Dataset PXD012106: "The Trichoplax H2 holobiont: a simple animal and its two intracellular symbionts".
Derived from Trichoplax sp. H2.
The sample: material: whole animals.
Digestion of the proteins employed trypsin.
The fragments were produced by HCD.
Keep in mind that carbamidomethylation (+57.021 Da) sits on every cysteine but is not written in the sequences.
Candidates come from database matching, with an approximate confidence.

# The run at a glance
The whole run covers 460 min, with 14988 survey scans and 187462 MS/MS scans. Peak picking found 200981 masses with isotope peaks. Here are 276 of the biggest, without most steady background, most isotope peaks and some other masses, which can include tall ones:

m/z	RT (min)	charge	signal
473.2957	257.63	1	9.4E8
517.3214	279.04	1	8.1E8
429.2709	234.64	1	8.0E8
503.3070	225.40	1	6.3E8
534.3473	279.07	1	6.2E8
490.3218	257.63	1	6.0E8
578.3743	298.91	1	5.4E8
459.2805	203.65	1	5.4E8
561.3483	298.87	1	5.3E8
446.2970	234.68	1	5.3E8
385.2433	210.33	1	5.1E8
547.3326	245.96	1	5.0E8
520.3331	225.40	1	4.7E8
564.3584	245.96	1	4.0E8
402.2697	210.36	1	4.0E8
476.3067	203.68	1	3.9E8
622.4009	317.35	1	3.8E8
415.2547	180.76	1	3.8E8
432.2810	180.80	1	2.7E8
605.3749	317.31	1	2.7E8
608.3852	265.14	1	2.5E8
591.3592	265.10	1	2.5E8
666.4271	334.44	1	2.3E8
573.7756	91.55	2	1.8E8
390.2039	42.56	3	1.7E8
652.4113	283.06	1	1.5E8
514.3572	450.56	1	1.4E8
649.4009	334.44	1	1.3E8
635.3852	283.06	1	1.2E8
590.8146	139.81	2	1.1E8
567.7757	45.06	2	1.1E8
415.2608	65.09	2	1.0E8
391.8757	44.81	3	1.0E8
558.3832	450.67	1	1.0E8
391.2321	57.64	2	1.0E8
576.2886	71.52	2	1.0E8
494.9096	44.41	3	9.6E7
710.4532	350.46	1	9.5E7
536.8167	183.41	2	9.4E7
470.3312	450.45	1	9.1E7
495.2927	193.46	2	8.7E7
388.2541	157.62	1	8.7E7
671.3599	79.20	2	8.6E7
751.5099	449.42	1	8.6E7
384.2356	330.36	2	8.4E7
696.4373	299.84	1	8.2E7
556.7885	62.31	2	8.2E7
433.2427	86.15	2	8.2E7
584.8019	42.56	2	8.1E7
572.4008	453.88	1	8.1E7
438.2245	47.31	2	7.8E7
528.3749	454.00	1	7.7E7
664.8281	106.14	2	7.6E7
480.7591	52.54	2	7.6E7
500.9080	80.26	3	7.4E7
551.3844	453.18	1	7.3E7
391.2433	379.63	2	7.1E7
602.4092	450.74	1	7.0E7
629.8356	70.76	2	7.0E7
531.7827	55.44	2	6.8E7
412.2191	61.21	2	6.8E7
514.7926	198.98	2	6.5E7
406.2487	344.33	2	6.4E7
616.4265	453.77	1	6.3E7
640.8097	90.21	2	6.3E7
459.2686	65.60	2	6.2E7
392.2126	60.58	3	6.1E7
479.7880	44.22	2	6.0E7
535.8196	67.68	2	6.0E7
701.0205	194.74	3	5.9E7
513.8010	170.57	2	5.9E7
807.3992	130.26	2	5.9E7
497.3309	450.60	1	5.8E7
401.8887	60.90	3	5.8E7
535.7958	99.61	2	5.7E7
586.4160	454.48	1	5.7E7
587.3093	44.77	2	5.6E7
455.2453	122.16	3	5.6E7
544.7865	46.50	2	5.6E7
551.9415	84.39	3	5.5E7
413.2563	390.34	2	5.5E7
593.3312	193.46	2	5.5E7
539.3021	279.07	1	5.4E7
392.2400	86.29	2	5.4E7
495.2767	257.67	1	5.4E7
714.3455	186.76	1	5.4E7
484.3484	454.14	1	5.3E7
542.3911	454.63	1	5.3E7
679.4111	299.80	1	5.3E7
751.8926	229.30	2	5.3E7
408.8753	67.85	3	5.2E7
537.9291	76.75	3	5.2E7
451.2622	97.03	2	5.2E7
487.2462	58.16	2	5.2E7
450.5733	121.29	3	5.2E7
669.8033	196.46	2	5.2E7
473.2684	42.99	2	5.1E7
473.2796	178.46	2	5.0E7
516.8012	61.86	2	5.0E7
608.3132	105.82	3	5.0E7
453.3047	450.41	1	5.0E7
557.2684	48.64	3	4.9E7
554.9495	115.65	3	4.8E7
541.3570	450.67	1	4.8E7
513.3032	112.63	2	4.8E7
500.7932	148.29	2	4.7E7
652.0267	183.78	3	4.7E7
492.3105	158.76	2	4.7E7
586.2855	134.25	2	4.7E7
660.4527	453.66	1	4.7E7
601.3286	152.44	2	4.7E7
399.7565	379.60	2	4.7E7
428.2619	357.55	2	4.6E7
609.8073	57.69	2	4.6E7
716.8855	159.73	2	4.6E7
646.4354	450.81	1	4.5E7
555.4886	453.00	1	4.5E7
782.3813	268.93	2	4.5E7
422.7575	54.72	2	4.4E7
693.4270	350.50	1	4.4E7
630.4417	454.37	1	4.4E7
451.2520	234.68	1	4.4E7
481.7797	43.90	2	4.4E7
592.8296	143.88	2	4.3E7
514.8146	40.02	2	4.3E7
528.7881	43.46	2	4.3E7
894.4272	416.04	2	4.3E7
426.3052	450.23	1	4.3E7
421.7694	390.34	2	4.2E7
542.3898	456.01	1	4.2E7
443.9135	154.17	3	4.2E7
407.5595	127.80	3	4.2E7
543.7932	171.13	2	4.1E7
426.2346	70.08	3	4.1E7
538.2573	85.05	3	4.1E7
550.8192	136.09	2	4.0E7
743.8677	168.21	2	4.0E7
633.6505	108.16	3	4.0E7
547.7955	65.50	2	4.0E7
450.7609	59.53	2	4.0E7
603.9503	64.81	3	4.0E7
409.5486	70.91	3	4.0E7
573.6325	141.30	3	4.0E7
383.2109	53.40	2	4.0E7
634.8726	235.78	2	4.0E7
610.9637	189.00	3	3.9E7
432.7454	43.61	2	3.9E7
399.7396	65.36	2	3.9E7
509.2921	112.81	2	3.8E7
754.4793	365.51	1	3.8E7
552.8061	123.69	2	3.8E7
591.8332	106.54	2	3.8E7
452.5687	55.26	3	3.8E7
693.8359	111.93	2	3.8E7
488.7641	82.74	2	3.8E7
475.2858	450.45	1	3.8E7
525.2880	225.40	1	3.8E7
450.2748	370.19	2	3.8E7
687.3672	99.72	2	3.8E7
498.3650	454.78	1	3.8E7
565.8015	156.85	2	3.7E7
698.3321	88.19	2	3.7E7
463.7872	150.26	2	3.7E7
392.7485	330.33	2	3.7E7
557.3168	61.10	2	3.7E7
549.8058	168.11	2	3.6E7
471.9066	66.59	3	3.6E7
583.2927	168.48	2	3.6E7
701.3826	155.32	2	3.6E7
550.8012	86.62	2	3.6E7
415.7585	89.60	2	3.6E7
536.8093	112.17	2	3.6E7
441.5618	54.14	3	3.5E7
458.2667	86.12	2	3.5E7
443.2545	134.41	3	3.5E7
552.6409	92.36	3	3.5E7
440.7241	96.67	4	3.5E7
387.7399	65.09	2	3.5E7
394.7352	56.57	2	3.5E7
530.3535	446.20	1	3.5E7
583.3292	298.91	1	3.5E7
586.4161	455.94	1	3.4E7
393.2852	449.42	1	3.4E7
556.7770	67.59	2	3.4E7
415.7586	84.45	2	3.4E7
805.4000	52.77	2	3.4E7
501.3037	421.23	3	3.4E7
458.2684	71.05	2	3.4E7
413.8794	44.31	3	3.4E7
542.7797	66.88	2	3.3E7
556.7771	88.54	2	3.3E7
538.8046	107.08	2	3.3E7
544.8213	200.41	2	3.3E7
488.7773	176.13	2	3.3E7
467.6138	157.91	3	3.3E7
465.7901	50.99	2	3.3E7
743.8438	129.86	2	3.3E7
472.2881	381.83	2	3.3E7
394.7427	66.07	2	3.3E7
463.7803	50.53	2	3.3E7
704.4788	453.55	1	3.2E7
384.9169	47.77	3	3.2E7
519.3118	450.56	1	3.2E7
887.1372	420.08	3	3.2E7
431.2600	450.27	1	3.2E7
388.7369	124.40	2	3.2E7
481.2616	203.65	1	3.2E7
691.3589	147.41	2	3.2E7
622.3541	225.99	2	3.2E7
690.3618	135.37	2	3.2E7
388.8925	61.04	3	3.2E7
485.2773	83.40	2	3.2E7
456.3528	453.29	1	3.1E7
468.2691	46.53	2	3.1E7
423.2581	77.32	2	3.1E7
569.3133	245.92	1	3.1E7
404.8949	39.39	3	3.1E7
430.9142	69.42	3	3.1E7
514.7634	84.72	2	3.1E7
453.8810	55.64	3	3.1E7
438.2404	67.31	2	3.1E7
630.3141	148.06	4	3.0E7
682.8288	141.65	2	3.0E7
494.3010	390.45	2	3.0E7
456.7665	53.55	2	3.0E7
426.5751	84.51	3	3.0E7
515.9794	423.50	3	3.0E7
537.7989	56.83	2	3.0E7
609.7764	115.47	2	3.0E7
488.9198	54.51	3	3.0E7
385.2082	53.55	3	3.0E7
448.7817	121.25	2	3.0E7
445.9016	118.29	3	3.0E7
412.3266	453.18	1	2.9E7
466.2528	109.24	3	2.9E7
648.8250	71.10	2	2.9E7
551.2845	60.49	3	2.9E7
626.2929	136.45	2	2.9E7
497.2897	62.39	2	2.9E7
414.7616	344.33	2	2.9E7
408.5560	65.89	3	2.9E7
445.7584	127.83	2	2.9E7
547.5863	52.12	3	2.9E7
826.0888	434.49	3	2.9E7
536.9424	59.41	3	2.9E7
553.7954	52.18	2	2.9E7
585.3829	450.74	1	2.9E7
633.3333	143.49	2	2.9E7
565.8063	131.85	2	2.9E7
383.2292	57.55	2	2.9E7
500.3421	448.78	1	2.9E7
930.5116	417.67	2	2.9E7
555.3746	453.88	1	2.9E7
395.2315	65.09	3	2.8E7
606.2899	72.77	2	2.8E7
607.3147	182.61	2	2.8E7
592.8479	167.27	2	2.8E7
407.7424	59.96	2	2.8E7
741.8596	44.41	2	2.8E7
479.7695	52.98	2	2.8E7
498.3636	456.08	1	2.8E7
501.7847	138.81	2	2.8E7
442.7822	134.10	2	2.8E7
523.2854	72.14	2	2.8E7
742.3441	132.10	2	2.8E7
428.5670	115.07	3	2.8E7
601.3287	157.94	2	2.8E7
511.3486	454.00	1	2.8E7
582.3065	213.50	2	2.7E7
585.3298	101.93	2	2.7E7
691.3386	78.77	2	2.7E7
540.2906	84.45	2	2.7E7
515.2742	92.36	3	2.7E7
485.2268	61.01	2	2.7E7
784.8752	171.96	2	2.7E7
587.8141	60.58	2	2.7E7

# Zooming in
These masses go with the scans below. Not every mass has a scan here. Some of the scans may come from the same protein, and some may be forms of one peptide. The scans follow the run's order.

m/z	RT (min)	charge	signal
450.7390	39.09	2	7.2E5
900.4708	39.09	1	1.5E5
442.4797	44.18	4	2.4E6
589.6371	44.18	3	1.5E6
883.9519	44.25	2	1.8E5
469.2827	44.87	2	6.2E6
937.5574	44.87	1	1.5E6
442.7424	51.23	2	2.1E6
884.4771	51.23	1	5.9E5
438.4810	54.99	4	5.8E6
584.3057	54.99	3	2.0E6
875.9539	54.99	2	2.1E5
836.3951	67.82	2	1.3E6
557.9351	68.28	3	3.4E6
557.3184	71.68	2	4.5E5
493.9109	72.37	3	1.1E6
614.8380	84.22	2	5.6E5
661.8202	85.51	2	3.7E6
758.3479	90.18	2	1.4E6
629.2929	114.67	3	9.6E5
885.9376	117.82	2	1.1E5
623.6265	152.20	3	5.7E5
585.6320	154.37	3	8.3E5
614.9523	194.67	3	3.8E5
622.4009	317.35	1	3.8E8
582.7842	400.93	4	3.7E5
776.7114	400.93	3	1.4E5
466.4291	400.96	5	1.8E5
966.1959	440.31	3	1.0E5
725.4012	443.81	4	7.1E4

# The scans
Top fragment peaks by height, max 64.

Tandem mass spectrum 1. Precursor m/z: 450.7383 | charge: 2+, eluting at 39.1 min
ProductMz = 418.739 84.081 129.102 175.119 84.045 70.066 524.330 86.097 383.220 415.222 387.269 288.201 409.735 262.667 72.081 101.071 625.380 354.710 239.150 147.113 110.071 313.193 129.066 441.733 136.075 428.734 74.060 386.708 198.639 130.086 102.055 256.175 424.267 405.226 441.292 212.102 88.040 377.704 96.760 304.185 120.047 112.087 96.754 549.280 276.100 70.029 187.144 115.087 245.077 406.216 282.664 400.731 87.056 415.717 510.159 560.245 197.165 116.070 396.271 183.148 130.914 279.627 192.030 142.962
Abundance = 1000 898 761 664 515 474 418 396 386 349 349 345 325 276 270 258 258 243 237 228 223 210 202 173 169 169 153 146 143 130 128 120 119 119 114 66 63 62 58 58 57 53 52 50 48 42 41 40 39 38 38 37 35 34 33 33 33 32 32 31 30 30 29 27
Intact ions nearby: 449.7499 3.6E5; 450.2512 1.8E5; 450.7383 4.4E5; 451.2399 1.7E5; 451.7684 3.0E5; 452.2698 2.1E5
Suggested sequence: AGM(ox)THVLR (confident)
Protein: 60S ribosomal protein L3 (TRIADDRAFT_63703, B3RMI6, Trichoplax adhaerens)
Assigned peaks:
418.739	p-CH4SO(2+)
175.119	y1
524.330	y4
86.097	imm(L/I)
383.220	y7-CH4SO(2+)
415.222	y7(2+)
387.269	y3
288.201	y2
262.667	y4(2+)
72.081	imm(V)
101.071	a2
625.380	y5
354.710	y6-CH4SO(2+)
110.071	imm(H)
313.193	y5(2+)
129.066	b2
441.733	p-H2O(2+)
74.060	imm(T)
386.708	y6(2+)
212.102	b3-CH4SO
377.704	y6-H2O(2+)
304.185	y5-H2O(2+)
112.087	imm(R-NH3)
549.280	b6-CH4SO
276.100	b3
406.216	y7-H2O(2+)

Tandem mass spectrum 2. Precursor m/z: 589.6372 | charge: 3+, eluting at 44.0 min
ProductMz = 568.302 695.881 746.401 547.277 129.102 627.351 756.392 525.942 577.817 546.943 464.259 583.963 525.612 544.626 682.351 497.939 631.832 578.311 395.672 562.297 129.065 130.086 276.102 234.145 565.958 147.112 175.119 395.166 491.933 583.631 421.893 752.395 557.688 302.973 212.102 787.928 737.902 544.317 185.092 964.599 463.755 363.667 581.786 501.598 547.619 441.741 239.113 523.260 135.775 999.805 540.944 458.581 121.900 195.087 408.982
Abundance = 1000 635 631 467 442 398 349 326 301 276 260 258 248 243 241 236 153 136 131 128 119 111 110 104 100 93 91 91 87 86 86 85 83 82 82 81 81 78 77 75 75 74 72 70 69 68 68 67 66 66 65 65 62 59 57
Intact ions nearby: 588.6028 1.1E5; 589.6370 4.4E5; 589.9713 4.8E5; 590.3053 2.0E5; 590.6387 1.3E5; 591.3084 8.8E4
Relative to scan 1, this peptide measures about 866.43 Da heavier. The peaks in common include scan 1's b2 and b3. Shifted by that mass, divided by the ion's charge: that scan's y4(2+) to 695.881 (y12(2+) here), y5(2+) to 746.401 (y13(2+) here).
Suggested sequence: AGM(ox)THVLREPDRPGSK (confident)
Protein: 60S ribosomal protein L3 (TRIADDRAFT_63703, B3RMI6, Trichoplax adhaerens)
Assigned peaks:
568.302	p-CH4SO(3+)
695.881	y12(2+)
746.401	y13(2+)
129.102	y1-H2O
627.351	y11(2+)
756.392	y7
577.817	y10(2+)
583.963	p-NH3(3+)
497.939	y13(3+)
129.065	b2
130.086	y1-NH3
276.102	b3
234.145	y2
565.958	y15(3+)
147.112	y1
583.631	p-H2O(3+)
212.102	b3-CH4SO
737.902	y13-NH3(2+)
544.317	y5
441.741	b8(2+)
523.260	int. PDRPG

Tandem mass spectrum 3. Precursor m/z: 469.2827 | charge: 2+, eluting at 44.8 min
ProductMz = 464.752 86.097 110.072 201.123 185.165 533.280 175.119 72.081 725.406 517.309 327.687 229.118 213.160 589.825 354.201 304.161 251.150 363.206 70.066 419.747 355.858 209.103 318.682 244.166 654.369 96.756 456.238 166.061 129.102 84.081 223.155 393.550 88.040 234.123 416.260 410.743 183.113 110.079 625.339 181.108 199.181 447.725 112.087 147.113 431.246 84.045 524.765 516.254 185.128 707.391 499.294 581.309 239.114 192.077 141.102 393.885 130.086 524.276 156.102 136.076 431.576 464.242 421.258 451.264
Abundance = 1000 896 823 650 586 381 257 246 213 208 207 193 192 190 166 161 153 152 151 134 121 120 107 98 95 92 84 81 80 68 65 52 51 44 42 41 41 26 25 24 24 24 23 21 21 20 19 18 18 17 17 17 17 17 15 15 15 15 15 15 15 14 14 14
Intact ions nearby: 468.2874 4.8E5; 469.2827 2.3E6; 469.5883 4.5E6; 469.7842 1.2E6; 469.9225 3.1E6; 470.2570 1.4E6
Suggested sequence: VIAHTQIR (confident)
Protein: 60S ribosomal protein L3 (TRIADDRAFT_63703, B3RMI6, Trichoplax adhaerens)
Assigned peaks:
86.097	imm(L/I)
110.072	imm(H)
185.165	a2
175.119	y1
72.081	imm(V)
725.406	y6
517.309	y4
327.687	y5(2+)
213.160	b2
354.201	y6-H2O(2+)
363.206	y6(2+)
419.747	y7(2+)
209.103	int. AH
318.682	y5-H2O(2+)
654.369	y5
416.260	y3
410.743	y7-H2O(2+)
181.108	int. AH-CO
112.087	imm(R-NH3)
84.045	imm(Q-NH3)
185.128	int. IA
707.391	y6-H2O
499.294	y4-H2O
239.114	int. HT
421.258	b4

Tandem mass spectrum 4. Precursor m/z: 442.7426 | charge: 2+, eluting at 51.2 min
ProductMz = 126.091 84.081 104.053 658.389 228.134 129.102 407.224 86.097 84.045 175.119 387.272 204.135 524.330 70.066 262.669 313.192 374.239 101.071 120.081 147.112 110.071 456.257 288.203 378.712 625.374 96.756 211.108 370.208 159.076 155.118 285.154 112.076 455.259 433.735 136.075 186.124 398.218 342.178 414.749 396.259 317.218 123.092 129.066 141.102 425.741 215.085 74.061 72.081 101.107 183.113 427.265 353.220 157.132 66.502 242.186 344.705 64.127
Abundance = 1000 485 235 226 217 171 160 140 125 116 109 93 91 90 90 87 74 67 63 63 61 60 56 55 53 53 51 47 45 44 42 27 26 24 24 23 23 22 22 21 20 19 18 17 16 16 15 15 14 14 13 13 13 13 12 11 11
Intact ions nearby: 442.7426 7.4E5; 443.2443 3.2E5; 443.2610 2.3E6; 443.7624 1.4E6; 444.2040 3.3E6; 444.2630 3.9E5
Relative to scan 1, this peptide measures about 15.99 Da lighter. Shared peaks include that scan's b2, y1, y2, y3, y4, y4(2+), y5 and y5(2+). Shifted by that mass, divided by the ion's charge: scan 1's y6(2+) to 378.712, y7(2+) to 407.224.
Suggested sequence: AGMTHVLR (confident)
Protein: 60S ribosomal protein L3 (TRIADDRAFT_63703, B3RMI6, Trichoplax adhaerens)
Assigned peaks:
104.053	imm(M)
407.224	y7(2+)
86.097	imm(L/I)
175.119	y1
387.272	y3
524.330	y4
262.669	y4(2+)
313.192	y5(2+)
101.071	a2
110.071	imm(H)
288.203	y2
378.712	y6(2+)
625.374	y5
433.735	p-H2O(2+)
398.218	y7-H2O(2+)
129.066	b2
74.061	imm(T)
72.081	imm(V)

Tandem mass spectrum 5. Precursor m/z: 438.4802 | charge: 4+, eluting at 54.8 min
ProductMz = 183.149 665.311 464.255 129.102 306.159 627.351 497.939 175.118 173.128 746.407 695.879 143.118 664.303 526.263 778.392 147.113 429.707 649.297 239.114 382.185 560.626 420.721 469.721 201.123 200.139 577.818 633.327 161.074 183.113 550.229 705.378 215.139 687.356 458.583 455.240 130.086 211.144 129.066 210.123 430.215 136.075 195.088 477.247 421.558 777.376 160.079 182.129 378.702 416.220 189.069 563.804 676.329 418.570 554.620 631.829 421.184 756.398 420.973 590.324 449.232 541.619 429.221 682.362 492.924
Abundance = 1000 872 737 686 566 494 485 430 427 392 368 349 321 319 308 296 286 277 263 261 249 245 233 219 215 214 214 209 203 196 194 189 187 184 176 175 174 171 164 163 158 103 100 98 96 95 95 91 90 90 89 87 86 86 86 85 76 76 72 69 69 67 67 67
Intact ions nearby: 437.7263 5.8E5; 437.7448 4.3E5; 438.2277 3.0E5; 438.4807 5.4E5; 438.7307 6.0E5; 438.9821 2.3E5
Against scan 2, the neutral mass is about 16.00 Da lighter. The peaks in common include that scan's b2, y1, y7, y10(2+), y11(2+), y12(2+), y13(2+) and y13(3+). Moved by the same mass, divided by the ion's charge: that scan's y15(3+) to 560.626.
Suggested sequence: AGMTHVLREPDRPGSK (confident)
Protein: 60S ribosomal protein L3 (TRIADDRAFT_63703, B3RMI6, Trichoplax adhaerens)
Assigned peaks:
464.255	y12(3+)
129.102	y1-H2O
627.351	y11(2+)
497.939	y13(3+)
746.407	y13(2+)
695.879	y12(2+)
147.113	y1
560.626	y15(3+)
420.721	y15(4+)
577.818	y10(2+)
130.086	y1-NH3
129.066	b2
378.702	y7(2+)
418.570	y11(3+)
756.398	y7
420.973	y15(4+) iso1
541.619	y14(3+)

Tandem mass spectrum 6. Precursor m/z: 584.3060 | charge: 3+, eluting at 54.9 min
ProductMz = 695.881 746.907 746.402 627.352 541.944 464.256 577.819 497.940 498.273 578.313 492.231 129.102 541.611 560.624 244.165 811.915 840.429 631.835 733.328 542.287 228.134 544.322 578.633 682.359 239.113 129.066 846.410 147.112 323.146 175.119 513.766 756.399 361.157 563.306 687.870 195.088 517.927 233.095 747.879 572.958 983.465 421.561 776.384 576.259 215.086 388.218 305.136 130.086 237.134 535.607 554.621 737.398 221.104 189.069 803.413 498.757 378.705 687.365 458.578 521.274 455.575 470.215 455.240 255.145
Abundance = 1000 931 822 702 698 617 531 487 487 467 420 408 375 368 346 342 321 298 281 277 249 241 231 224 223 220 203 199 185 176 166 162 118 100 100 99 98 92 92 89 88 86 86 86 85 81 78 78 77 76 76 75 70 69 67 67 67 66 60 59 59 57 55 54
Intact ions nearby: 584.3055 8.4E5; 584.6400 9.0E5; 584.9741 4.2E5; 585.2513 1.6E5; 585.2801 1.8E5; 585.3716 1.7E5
The same neutral mass as scan 5, in a different charge state and at about the same time. Shared peaks include scan 5's y7, y7(2+), y10(2+), y11(2+), y12(2+), y13(2+), y13(3+) and y15(3+).
Suggested sequence: AGMTHVLREPDRPGSK (confident)
Protein: 60S ribosomal protein L3 (TRIADDRAFT_63703, B3RMI6, Trichoplax adhaerens)
Assigned peaks:
695.881	y12(2+)
746.907	y13(2+) iso1
746.402	y13(2+)
627.352	y11(2+)
577.819	y10(2+)
497.940	y13(3+)
498.273	y13(3+) iso1
129.102	y1-H2O
560.624	y15(3+)
811.915	y14(2+)
840.429	y15(2+)
544.322	y5
578.633	p-NH3(3+)
682.359	b12(2+)
239.113	int. TH
129.066	b2
147.112	y1
756.399	y7
361.157	b4
687.870	y12-NH3(2+) iso1
233.095	int. MT
215.086	int. MT-H2O
388.218	y4
130.086	y1-NH3
237.134	int. HV
737.398	y13-H2O(2+)
221.104	int. TH-H2O
189.069	int. GM
803.413	y14-NH3(2+)
378.705	y7(2+)
687.365	y12-NH3(2+)
521.274	y9(2+)

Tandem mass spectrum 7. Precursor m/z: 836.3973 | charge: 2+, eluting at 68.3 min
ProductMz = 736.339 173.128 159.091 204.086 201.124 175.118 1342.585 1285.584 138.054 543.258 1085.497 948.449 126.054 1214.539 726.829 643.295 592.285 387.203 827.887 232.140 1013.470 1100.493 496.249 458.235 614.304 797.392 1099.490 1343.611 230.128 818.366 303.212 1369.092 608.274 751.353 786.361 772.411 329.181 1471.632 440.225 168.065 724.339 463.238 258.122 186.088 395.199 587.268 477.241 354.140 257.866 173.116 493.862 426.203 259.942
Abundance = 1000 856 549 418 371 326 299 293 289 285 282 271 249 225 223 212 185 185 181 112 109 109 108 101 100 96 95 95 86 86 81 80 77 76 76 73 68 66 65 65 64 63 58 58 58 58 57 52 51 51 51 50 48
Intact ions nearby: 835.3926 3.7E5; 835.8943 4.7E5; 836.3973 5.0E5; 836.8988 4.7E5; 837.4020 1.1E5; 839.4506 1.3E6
Suggested sequence: TVWAEHLNEECKR (confident)
Protein: 60S ribosomal protein L3 (TRIADDRAFT_63703, B3RMI6, Trichoplax adhaerens)
Assigned peaks:
736.339	y11(2+)
173.128	a2
159.091	imm(W)
201.124	b2
175.118	y1
1285.584	y10
543.258	y8(2+)
1085.497	y8
948.449	y7
1214.539	y9
643.295	y10(2+)
592.285	y4
387.203	b3
827.887	p-NH3(2+)
458.235	b4
230.128	int. WA-CO
303.212	y2
440.225	b4-H2O
724.339	b6
463.238	y3
258.122	int. WA
587.268	b5

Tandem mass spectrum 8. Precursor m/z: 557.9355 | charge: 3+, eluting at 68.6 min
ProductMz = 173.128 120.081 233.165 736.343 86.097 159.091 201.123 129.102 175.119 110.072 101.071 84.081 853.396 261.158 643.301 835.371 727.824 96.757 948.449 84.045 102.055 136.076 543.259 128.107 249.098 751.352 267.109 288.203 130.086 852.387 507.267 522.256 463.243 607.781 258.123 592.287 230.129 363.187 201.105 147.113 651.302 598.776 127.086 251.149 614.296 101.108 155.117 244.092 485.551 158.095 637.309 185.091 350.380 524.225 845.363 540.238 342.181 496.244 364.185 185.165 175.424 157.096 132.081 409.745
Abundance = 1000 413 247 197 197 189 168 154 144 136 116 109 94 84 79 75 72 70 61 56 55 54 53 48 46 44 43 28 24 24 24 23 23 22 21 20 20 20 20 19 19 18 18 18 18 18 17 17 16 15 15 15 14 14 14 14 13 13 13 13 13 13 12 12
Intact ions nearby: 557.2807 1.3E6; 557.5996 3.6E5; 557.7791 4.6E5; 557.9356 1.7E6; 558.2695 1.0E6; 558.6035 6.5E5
The same neutral mass as scan 7, in a different charge state and at about the same time. The peaks in common include that scan's b2, y1, y3, y4, y7, y8(2+), y10(2+) and y11(2+).
Suggested sequence: TVWAEHLNEECKR (confident)
Protein: 60S ribosomal protein L3 (TRIADDRAFT_63703, B3RMI6, Trichoplax adhaerens)
Assigned peaks:
173.128	a2
736.343	y11(2+)
86.097	imm(L/I)
159.091	imm(W)
201.123	b2
175.119	y1
110.072	imm(H)
84.081	imm(K-NH3)
643.301	y10(2+)
835.371	y6
727.824	y11-NH3(2+)
948.449	y7
84.045	imm(E-H2O)
102.055	imm(E)
543.259	y8(2+)
249.098	int. EH-H2O
267.109	int. EH
463.243	y3
607.781	y9(2+)
258.123	int. WA
592.287	y4
230.129	int. WA-CO
598.776	y9-H2O(2+)
251.149	int. HL
101.108	imm(K)
244.092	int. NE
158.095	y1-NH3
524.225	int. WAEH

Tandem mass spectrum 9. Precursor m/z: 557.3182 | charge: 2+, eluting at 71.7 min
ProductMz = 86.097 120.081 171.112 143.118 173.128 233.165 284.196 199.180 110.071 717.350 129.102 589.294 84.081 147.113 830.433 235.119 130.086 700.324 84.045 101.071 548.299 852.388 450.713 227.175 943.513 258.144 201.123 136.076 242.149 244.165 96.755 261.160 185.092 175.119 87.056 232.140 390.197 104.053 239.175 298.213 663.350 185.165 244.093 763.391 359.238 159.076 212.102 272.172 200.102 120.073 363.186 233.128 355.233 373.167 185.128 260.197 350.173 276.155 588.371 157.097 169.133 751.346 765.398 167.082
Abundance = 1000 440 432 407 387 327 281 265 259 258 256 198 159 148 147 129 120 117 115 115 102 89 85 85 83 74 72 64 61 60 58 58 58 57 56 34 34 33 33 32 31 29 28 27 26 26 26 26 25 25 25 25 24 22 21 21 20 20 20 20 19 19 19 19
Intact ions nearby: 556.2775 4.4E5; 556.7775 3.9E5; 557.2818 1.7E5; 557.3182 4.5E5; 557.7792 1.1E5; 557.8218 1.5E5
Suggested sequence: AVLIQAQNEK (confident)
Protein: Guanylate-binding protein N-terminal domain-containing protein (TRIADDRAFT_60798, B3S8Z5, Trichoplax adhaerens)
Assigned peaks:
86.097	imm(L/I)
171.112	b2
143.118	a2
284.196	b3
199.180	int. LI-CO
717.350	y6
129.102	y1-H2O
589.294	y5
84.081	imm(K-NH3)
147.113	y1
830.433	y7
130.086	y1-NH3
700.324	y6-NH3
84.045	imm(E-H2O)
101.071	imm(Q)
227.175	int. LI
943.513	y8
258.144	y2-H2O
242.149	int. IQ
87.056	imm(N)
390.197	y3
244.093	int. NE
200.102	int. QA
355.233	int. LIQ
373.167	y3-NH3
350.173	y6-H2O(2+)
276.155	y2

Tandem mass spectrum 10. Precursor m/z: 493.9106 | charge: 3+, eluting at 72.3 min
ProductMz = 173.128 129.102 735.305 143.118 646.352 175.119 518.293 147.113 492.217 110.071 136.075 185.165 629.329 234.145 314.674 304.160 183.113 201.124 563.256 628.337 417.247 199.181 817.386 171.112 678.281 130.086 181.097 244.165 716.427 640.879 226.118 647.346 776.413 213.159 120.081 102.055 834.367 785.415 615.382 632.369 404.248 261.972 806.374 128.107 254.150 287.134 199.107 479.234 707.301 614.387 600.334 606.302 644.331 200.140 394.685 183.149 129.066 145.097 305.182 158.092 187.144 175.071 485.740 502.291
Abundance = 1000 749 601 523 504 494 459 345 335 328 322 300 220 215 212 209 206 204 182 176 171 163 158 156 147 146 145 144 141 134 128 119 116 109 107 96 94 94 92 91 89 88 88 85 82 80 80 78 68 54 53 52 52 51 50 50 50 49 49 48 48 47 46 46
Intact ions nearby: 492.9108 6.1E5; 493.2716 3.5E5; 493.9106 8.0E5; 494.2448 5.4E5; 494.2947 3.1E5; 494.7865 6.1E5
Suggested sequence: RYGDAN(deam)GVQTIER (confident)
Protein: 60S ribosomal protein L3 (TRIADDRAFT_63703, B3RMI6, Trichoplax adhaerens)
Assigned peaks:
735.305	b7
646.352	y5
175.119	y1
518.293	y4
492.217	b4
136.075	imm(Y)
629.329	y5-NH3
314.674	y5-H2O(2+)
304.160	y2
563.256	b5
628.337	y5-H2O
417.247	y3
678.281	b6
102.055	imm(E)
834.367	b8
785.415	y7-NH3
806.374	a8
287.134	y2-NH3
158.092	y1-NH3

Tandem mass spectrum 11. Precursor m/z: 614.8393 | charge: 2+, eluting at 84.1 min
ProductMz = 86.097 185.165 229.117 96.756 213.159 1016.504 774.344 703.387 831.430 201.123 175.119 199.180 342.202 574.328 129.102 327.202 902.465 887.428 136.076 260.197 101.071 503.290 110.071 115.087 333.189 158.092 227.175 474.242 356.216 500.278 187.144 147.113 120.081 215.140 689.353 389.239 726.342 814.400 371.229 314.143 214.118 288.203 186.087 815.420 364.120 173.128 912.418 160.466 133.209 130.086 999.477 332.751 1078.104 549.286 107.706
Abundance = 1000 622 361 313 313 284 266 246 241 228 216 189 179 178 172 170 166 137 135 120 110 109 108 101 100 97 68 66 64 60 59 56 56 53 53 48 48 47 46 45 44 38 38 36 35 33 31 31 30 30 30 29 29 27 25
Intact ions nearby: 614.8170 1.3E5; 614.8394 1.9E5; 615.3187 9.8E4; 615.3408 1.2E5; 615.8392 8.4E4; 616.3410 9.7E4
Suggested sequence: IVNAQEAGLASR (fairly confident)
Protein: Guanylate-binding protein N-terminal domain-containing protein (TRIADDRAFT_60798, B3S8Z5, Trichoplax adhaerens)
Assigned peaks:
86.097	imm(L/I)
185.165	a2
213.159	b2
1016.504	y10
831.430	y8
175.119	y1
574.328	y6
327.202	b3
902.465	y9
101.071	imm(Q)
503.290	y5
333.189	y3
158.092	y1-NH3
814.400	y8-NH3
314.143	int. NAQ
214.118	int. VN
186.087	int. NA
999.477	y10-NH3
549.286	y11-H2O(2+)

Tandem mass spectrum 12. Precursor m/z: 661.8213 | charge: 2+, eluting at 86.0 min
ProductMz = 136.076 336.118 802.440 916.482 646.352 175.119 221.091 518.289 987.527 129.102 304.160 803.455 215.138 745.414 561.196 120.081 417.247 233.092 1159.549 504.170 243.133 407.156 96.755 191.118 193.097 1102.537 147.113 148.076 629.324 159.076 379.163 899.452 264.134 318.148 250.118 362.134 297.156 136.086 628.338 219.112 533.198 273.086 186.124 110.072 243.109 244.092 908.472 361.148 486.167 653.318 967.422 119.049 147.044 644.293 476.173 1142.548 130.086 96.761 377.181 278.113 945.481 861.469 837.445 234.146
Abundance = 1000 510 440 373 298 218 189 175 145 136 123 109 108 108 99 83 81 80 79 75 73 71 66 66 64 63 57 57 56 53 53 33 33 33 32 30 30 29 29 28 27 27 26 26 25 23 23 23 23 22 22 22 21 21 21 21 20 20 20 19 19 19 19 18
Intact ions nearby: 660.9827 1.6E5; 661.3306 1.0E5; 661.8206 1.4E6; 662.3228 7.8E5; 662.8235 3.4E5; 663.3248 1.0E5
Relative to scan 10, the neutral mass is about 157.08 Da lighter. Recurring here: scan 10's y1, y2, y3, y4 and y5.
Suggested sequence: YGDANGVQTIER (confident)
Protein: 60S ribosomal protein L3 (TRIADDRAFT_63703, B3RMI6, Trichoplax adhaerens)
Assigned peaks:
136.076	imm(Y)
336.118	b3
802.440	y7
916.482	y8
646.352	y5
175.119	y1
221.091	b2
518.289	y4
987.527	y9
304.160	y2
215.138	int. TI
745.414	y6
561.196	b6-NH3
417.247	y3
1159.549	y11
504.170	b5-NH3
243.133	int. IE
407.156	b4
193.097	a2
1102.537	y10
629.324	y5-NH3
379.163	a4
899.452	y8-NH3
628.338	y5-H2O
243.109	int. ANG
244.092	int. GDA
653.318	p-NH3(2+)
1142.548	y11-NH3

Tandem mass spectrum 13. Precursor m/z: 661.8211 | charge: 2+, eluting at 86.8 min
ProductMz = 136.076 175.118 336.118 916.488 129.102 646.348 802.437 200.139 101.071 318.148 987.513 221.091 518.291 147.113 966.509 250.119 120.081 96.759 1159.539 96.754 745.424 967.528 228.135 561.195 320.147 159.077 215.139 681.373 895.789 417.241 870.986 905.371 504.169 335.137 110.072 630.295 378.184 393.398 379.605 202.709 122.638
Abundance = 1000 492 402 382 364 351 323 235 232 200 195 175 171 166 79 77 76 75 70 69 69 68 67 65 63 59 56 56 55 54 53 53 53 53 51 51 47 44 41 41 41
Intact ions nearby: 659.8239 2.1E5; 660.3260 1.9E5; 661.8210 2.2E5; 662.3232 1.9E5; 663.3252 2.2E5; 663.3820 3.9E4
Same precursor as scan 12. Recurring here: that scan's y1, y3, y4, y5, y6, y7, y8 and y9.
Suggested sequence: YGDANGVQTIER (confident)
Protein: 60S ribosomal protein L3 (TRIADDRAFT_63703, B3RMI6, Trichoplax adhaerens)
Assigned peaks:
136.076	imm(Y)
175.118	y1
336.118	b3
916.488	y8
646.348	y5
802.437	y7
200.139	int. VQ-CO
101.071	imm(Q)
987.513	y9
221.091	b2
518.291	y4
745.424	y6
228.135	int. VQ
561.195	b6-NH3
215.139	int. TI
417.241	y3
504.169	b5-NH3

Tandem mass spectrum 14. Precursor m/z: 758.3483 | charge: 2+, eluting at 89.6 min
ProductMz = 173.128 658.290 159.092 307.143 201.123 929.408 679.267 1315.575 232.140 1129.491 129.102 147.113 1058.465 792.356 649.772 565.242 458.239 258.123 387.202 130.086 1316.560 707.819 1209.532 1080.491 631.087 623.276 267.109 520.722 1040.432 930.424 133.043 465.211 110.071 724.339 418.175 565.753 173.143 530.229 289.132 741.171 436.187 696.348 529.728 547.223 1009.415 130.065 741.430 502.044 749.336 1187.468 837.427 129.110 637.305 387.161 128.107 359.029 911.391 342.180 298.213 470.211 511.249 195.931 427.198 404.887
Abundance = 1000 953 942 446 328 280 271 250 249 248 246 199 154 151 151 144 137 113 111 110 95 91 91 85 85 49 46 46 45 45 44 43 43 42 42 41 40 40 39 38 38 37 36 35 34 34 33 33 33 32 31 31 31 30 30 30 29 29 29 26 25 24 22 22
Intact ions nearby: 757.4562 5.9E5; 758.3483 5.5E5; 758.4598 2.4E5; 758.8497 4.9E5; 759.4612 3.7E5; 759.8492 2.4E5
Against scan 7, this peptide measures about 156.10 Da lighter. The peaks in common include scan 7's b2, b3, b4 and b6. Moved by the same mass: scan 7's y2 to 147.113 (y1 here), y3 to 307.143 (y2 here), y4 to 436.187 (y3 here), y7 to 792.356 (y6 here), y8 to 929.408 (y7 here).
Suggested sequence: TVWAEHLNEECK (confident)
Protein: 60S ribosomal protein L3 (TRIADDRAFT_63703, B3RMI6, Trichoplax adhaerens)
Assigned peaks:
173.128	a2
658.290	y10(2+)
159.092	imm(W)
307.143	y2
201.123	b2
929.408	y7
679.267	y5
1315.575	y10
1129.491	y9
129.102	y1-H2O
147.113	y1
1058.465	y8
792.356	y6
649.772	y10-NH3(2+)
565.242	y9(2+)
458.239	b4
258.123	int. WA
387.202	b3
130.086	y1-NH3
707.819	y11(2+)
1209.532	b10
1080.491	b9
267.109	int. EH
520.722	y8-H2O(2+)
1040.432	y8-H2O
133.043	imm(C(cam))
465.211	y7(2+)
110.071	imm(H)
724.339	b6
418.175	y3-H2O
530.229	y8(2+) iso1
289.132	y2-H2O
436.187	y3
696.348	a6
529.728	y8(2+)
547.223	y4-H2O
749.336	p-H2O(2+)
837.427	b7
911.391	y7-H2O

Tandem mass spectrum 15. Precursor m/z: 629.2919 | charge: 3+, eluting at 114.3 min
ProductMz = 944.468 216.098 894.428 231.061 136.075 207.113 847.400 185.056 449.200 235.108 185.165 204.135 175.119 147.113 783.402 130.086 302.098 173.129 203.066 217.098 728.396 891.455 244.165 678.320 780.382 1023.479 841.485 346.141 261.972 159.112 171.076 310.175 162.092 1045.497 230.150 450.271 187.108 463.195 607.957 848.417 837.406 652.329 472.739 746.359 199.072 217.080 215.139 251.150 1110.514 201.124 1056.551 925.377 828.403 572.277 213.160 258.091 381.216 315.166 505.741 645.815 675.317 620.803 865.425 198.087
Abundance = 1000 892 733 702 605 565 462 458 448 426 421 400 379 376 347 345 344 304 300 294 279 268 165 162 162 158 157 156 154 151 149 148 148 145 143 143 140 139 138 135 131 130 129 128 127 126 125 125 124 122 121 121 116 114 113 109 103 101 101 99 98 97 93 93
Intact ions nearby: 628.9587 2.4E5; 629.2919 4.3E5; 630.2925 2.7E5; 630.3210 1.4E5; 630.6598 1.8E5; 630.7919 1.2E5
Suggested sequence: DDATKPCHLTAFM(ox)AYK with an M+1 precursor (confident)
Protein: 60S ribosomal protein L3 (TRIADDRAFT_63703, B3RMI6, Trichoplax adhaerens)
Assigned peaks:
231.061	b2
136.075	imm(Y)
847.400	y7
147.113	y1
783.402	y7-CH4SO
130.086	y1-NH3
302.098	b3
203.066	a2
310.175	y2
463.195	b8(2+)
746.359	y6
925.377	b8
381.216	y3
675.317	y5

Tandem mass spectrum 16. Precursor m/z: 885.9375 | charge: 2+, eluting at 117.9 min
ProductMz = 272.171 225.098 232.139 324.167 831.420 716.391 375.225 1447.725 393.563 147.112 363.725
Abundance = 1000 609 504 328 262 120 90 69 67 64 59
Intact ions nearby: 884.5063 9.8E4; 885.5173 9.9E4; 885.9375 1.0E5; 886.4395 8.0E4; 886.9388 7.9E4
Suggested sequence: SHVM(ox)EIQVN(deam)GGNIVEK (leaning)
Protein: 60S ribosomal protein L3 (TRIADDRAFT_63703, B3RMI6, Trichoplax adhaerens), if the peptide is right
Assigned peaks:
225.098	b2
324.167	b3
831.420	y8
716.391	y7
375.225	y3
1447.725	y13
147.112	y1

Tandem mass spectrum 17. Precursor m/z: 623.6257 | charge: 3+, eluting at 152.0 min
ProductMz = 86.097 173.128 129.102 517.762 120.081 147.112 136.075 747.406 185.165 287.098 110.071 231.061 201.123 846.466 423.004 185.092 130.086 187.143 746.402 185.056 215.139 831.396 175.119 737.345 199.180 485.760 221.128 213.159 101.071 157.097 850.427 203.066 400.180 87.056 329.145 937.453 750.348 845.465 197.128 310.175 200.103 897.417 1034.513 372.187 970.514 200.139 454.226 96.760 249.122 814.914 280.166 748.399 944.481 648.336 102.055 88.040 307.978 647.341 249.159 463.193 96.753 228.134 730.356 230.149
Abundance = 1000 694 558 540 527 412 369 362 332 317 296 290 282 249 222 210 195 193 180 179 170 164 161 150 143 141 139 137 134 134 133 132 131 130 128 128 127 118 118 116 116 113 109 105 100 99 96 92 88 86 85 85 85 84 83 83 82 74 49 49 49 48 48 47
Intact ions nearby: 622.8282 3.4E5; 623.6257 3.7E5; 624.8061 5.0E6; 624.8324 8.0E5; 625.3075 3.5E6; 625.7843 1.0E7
Suggested sequence: DDATKPCHLTAFMAYK (fairly confident)
Protein: 60S ribosomal protein L3 (TRIADDRAFT_63703, B3RMI6, Trichoplax adhaerens)
Assigned peaks:
86.097	imm(L/I)
129.102	y1-H2O
120.081	imm(F)
147.112	y1
136.075	imm(Y)
110.071	imm(H)
231.061	b2
130.086	y1-NH3
831.396	y7
203.066	a2
310.175	y2
944.481	y8
88.040	a1
463.193	b8(2+)
730.356	y6

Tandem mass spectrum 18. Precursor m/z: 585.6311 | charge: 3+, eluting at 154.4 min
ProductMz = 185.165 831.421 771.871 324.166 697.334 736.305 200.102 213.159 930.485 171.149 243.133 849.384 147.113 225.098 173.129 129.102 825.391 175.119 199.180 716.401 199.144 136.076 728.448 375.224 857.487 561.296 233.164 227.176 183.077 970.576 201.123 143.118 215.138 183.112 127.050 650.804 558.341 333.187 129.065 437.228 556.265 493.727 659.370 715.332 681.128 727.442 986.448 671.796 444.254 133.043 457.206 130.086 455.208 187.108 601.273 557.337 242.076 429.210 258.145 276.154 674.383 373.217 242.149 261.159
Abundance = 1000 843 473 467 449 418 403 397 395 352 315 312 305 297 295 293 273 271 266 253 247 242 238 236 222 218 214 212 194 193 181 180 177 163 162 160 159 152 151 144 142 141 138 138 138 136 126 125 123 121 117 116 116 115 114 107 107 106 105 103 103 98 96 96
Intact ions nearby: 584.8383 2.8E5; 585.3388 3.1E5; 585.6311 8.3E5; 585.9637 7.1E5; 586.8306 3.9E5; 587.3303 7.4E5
Suggested sequence: SHVMEIQVN(deam)GGNIVEK (fairly confident)
Protein: 60S ribosomal protein L3 (TRIADDRAFT_63703, B3RMI6, Trichoplax adhaerens)
Assigned peaks:
831.421	y8
324.166	b3
697.334	b6
930.485	y9
147.113	y1
225.098	b2
129.102	y1-H2O
825.391	b7
716.401	y7
375.224	y3
659.370	y6
130.086	y1-NH3
455.208	b4
258.145	y2-H2O
276.154	y2

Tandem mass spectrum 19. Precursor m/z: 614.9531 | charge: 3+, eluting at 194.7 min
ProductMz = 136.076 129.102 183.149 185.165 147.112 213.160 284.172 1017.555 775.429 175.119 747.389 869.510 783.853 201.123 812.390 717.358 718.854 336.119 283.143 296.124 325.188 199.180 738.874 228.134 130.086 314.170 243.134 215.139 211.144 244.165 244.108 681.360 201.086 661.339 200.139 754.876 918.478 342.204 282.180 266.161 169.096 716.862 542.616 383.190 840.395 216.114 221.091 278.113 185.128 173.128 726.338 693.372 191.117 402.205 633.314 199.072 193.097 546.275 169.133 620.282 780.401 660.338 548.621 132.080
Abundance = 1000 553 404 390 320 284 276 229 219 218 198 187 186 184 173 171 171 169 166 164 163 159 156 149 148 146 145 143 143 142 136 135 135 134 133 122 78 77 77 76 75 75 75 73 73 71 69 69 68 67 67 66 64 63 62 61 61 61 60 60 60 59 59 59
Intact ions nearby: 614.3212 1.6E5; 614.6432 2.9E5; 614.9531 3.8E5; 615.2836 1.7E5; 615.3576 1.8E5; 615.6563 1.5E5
Suggested sequence: YGDAN(deam)GVQTIERDFEK (leaning)
Protein: 60S ribosomal protein L3 (TRIADDRAFT_63703, B3RMI6, Trichoplax adhaerens), if the peptide is right
Assigned peaks:
136.076	imm(Y)
129.102	y1-H2O
147.112	y1
718.854	y12(2+)
336.119	b3
130.086	y1-NH3
661.339	y11(2+)
840.395	y15(2+)
221.091	b2
193.097	a2

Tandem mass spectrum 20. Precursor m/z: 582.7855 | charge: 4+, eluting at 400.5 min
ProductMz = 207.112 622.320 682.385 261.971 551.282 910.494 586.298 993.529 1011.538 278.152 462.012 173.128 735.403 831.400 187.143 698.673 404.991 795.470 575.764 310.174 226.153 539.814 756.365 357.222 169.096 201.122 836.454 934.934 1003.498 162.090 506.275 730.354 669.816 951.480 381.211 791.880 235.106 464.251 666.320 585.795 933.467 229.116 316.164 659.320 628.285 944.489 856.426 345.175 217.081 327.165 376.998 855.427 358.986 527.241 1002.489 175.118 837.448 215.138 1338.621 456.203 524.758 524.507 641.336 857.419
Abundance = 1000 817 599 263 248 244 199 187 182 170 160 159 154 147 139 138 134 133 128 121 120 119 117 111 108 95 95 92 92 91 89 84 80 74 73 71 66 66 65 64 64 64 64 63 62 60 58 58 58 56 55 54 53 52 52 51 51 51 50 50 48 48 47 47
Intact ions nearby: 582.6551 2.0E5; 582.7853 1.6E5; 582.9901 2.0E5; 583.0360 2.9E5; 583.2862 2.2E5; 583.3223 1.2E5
Compared with scan 17, the neutral mass is about 459.26 Da heavier. The peaks in common include scan 17's y2, y6, y7 and y8.
Suggested sequence: SFPKDDATKPCHLTAFMAYK (confident)
Protein: 60S ribosomal protein L3 (TRIADDRAFT_63703, B3RMI6, Trichoplax adhaerens)
Assigned peaks:
207.112	a2
831.400	y7
698.673	y18(3+)
310.174	y2
934.934	y16(2+)
730.354	y6
669.816	y11(2+)
381.211	y3
235.106	b2
666.320	y17(3+)
659.320	y5
628.285	int. PKDDAT
944.489	y8
527.241	int. PKDDA
1338.621	y11
456.203	int. PKDD

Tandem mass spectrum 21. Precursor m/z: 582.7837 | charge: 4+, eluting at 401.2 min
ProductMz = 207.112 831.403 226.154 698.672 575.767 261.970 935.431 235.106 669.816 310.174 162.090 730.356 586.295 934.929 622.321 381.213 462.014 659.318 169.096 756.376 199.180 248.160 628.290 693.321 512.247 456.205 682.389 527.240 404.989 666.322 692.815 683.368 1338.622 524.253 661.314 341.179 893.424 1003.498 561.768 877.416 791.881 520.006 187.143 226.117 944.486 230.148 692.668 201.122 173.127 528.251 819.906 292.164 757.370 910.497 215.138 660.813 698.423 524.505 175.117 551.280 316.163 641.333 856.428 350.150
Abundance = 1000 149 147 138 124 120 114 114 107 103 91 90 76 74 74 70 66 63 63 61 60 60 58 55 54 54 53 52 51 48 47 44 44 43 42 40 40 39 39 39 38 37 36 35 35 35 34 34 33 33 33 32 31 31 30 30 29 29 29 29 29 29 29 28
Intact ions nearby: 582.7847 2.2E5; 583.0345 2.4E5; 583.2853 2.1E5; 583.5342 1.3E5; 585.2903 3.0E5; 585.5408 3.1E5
The same precursor as scan 20. Shared peaks include scan 20's y6, y7, y8, y11, y11(2+), y16(2+), y17(3+) and y18(3+).
Suggested sequence: SFPKDDATKPCHLTAFMAYK (confident)
Protein: 60S ribosomal protein L3 (TRIADDRAFT_63703, B3RMI6, Trichoplax adhaerens)
Assigned peaks:
207.112	a2
831.403	y7
226.154	int. PK
698.672	y18(3+)
935.431	y16(2+) iso1
235.106	b2
669.816	y11(2+)
310.174	y2
730.356	y6
934.929	y16(2+)
381.213	y3
659.318	y5
628.290	int. PKDDAT
693.321	b12(2+) iso1
512.247	y4
456.205	int. PKDD
527.240	int. PKDDA
666.322	y17(3+)
692.815	b12(2+)
1338.622	y11
524.253	y18(4+)
661.314	y11-H2O(2+) iso1
341.179	int. PKD
877.416	y15(2+)
187.143	int. LT-CO
944.486	y8
230.148	int. TK
819.906	y14(2+)
292.164	y2-H2O
215.138	int. LT
660.813	y11-H2O(2+)
524.505	y18(4+) iso1
350.150	int. AFM

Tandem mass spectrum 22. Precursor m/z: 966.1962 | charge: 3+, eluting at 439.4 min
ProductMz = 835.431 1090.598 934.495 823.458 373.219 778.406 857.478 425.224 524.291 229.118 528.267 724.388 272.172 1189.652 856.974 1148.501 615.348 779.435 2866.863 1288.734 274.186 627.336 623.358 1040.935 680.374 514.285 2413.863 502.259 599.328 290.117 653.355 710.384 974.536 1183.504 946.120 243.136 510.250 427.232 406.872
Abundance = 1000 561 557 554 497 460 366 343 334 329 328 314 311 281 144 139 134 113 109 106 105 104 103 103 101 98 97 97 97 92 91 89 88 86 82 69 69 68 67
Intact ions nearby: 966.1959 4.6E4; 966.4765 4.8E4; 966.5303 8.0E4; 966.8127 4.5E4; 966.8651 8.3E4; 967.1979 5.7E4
Suggested sequence: EVVEAVTILETPPMVVVGVVGYIETPR (confident)
Protein: 60S ribosomal protein L3 (TRIADDRAFT_63703, B3RMI6, Trichoplax adhaerens)
Assigned peaks:
835.431	y7
1090.598	y10
934.495	y8
823.458	b8-H2O
373.219	y3
778.406	y6
425.224	int. PPMV
524.291	int. PPMVV
229.118	b2
528.267	b5
272.172	y2
1189.652	y11
856.974	y16(2+)
615.348	y5
1288.734	y12
627.336	b6
623.358	int. PPMVVV
502.259	y4
710.384	b7-H2O
243.136	int. LE
510.250	b5-H2O

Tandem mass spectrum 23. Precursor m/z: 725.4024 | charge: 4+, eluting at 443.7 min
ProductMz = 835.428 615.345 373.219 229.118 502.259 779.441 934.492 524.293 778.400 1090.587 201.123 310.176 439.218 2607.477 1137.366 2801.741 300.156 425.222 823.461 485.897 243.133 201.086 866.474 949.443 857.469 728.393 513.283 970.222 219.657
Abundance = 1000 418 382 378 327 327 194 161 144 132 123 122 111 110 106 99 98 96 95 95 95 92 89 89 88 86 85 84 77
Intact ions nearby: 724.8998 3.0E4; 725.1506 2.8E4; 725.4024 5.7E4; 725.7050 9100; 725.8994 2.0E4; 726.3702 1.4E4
Suggested sequence: EVVEAVTILETPPMVVVGVVGYIETPR with an M+2 precursor (fairly confident)
Protein: 60S ribosomal protein L3 (TRIADDRAFT_63703, B3RMI6, Trichoplax adhaerens)
Assigned peaks:
835.428	y7
615.345	y5
373.219	y3
229.118	b2
502.259	y4
934.492	y8
524.293	int. PPMVV
778.400	y6
1090.587	y10
201.123	a2
310.176	b3-H2O
439.218	b4-H2O
300.156	int. VEA
425.222	int. PPMV
823.461	b8-H2O
243.133	int. LE
201.086	int. EA

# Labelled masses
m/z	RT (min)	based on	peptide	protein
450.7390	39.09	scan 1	AGM(ox)THVLR	60S ribosomal protein L3 (B3RMI6)
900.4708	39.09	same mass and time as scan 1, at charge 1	AGM(ox)THVLR	60S ribosomal protein L3 (B3RMI6)
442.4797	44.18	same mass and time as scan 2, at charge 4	AGM(ox)THVLREPDRPGSK	60S ribosomal protein L3 (B3RMI6)
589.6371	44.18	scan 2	AGM(ox)THVLREPDRPGSK	60S ribosomal protein L3 (B3RMI6)
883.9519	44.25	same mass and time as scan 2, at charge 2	AGM(ox)THVLREPDRPGSK	60S ribosomal protein L3 (B3RMI6)
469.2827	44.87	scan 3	VIAHTQIR	60S ribosomal protein L3 (B3RMI6)
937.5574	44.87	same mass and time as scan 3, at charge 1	VIAHTQIR	60S ribosomal protein L3 (B3RMI6)
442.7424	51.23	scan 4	AGMTHVLR	60S ribosomal protein L3 (B3RMI6)
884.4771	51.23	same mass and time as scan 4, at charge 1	AGMTHVLR	60S ribosomal protein L3 (B3RMI6)
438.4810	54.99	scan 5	AGMTHVLREPDRPGSK	60S ribosomal protein L3 (B3RMI6)
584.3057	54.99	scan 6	AGMTHVLREPDRPGSK	60S ribosomal protein L3 (B3RMI6)
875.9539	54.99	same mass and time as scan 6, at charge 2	AGMTHVLREPDRPGSK	60S ribosomal protein L3 (B3RMI6)
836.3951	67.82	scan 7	TVWAEHLNEECKR	60S ribosomal protein L3 (B3RMI6)
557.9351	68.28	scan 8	TVWAEHLNEECKR	60S ribosomal protein L3 (B3RMI6)
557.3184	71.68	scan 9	AVLIQAQNEK	Guanylate-binding protein N-terminal domain-containing protein (B3S8Z5)
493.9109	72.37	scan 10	RYGDAN(deam)GVQTIER	60S ribosomal protein L3 (B3RMI6)
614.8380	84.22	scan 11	IVNAQEAGLASR	Guanylate-binding protein N-terminal domain-containing protein (B3S8Z5)
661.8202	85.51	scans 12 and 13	YGDANGVQTIER	60S ribosomal protein L3 (B3RMI6)
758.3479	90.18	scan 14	TVWAEHLNEECK	60S ribosomal protein L3 (B3RMI6)
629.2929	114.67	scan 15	DDATKPCHLTAFM(ox)AYK with an M+1 precursor	60S ribosomal protein L3 (B3RMI6)
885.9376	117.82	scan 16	SHVM(ox)EIQVN(deam)GGNIVEK (uncertain)	60S ribosomal protein L3 (B3RMI6), if the peptide is right
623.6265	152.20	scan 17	DDATKPCHLTAFMAYK	60S ribosomal protein L3 (B3RMI6)
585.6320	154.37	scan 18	SHVMEIQVN(deam)GGNIVEK	60S ribosomal protein L3 (B3RMI6)
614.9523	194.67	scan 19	YGDAN(deam)GVQTIERDFEK (uncertain)	60S ribosomal protein L3 (B3RMI6), if the peptide is right
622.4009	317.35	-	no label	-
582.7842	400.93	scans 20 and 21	SFPKDDATKPCHLTAFMAYK	60S ribosomal protein L3 (B3RMI6)
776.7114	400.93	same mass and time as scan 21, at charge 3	SFPKDDATKPCHLTAFMAYK	60S ribosomal protein L3 (B3RMI6)
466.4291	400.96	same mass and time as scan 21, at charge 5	SFPKDDATKPCHLTAFMAYK	60S ribosomal protein L3 (B3RMI6)
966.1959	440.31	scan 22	EVVEAVTILETPPMVVVGVVGYIETPR	60S ribosomal protein L3 (B3RMI6)
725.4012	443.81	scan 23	EVVEAVTILETPPMVVVGVVGYIETPR with an M+2 precursor	60S ribosomal protein L3 (B3RMI6)

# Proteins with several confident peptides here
- Scans 1, 2, 3, 4, 5, 6, 7, 8, 10, 12, 13, 14, 15, 17, 18, 20, 21, 22 and 23: 11 peptides of 60S ribosomal protein L3 (TRIADDRAFT_63703, B3RMI6, Trichoplax adhaerens). These scans cover residues 37-72, 77-103, 110-122, 142-154, 168-175 and 184-199 of its 399 residues. Scans 16 and 19 may belong here too.
- Scans 9 and 11: 2 peptides of Guanylate-binding protein N-terminal domain-containing protein (TRIADDRAFT_60798, B3S8Z5, Trichoplax adhaerens). These scans cover residues 78-89 and 440-449 of its 653 residues.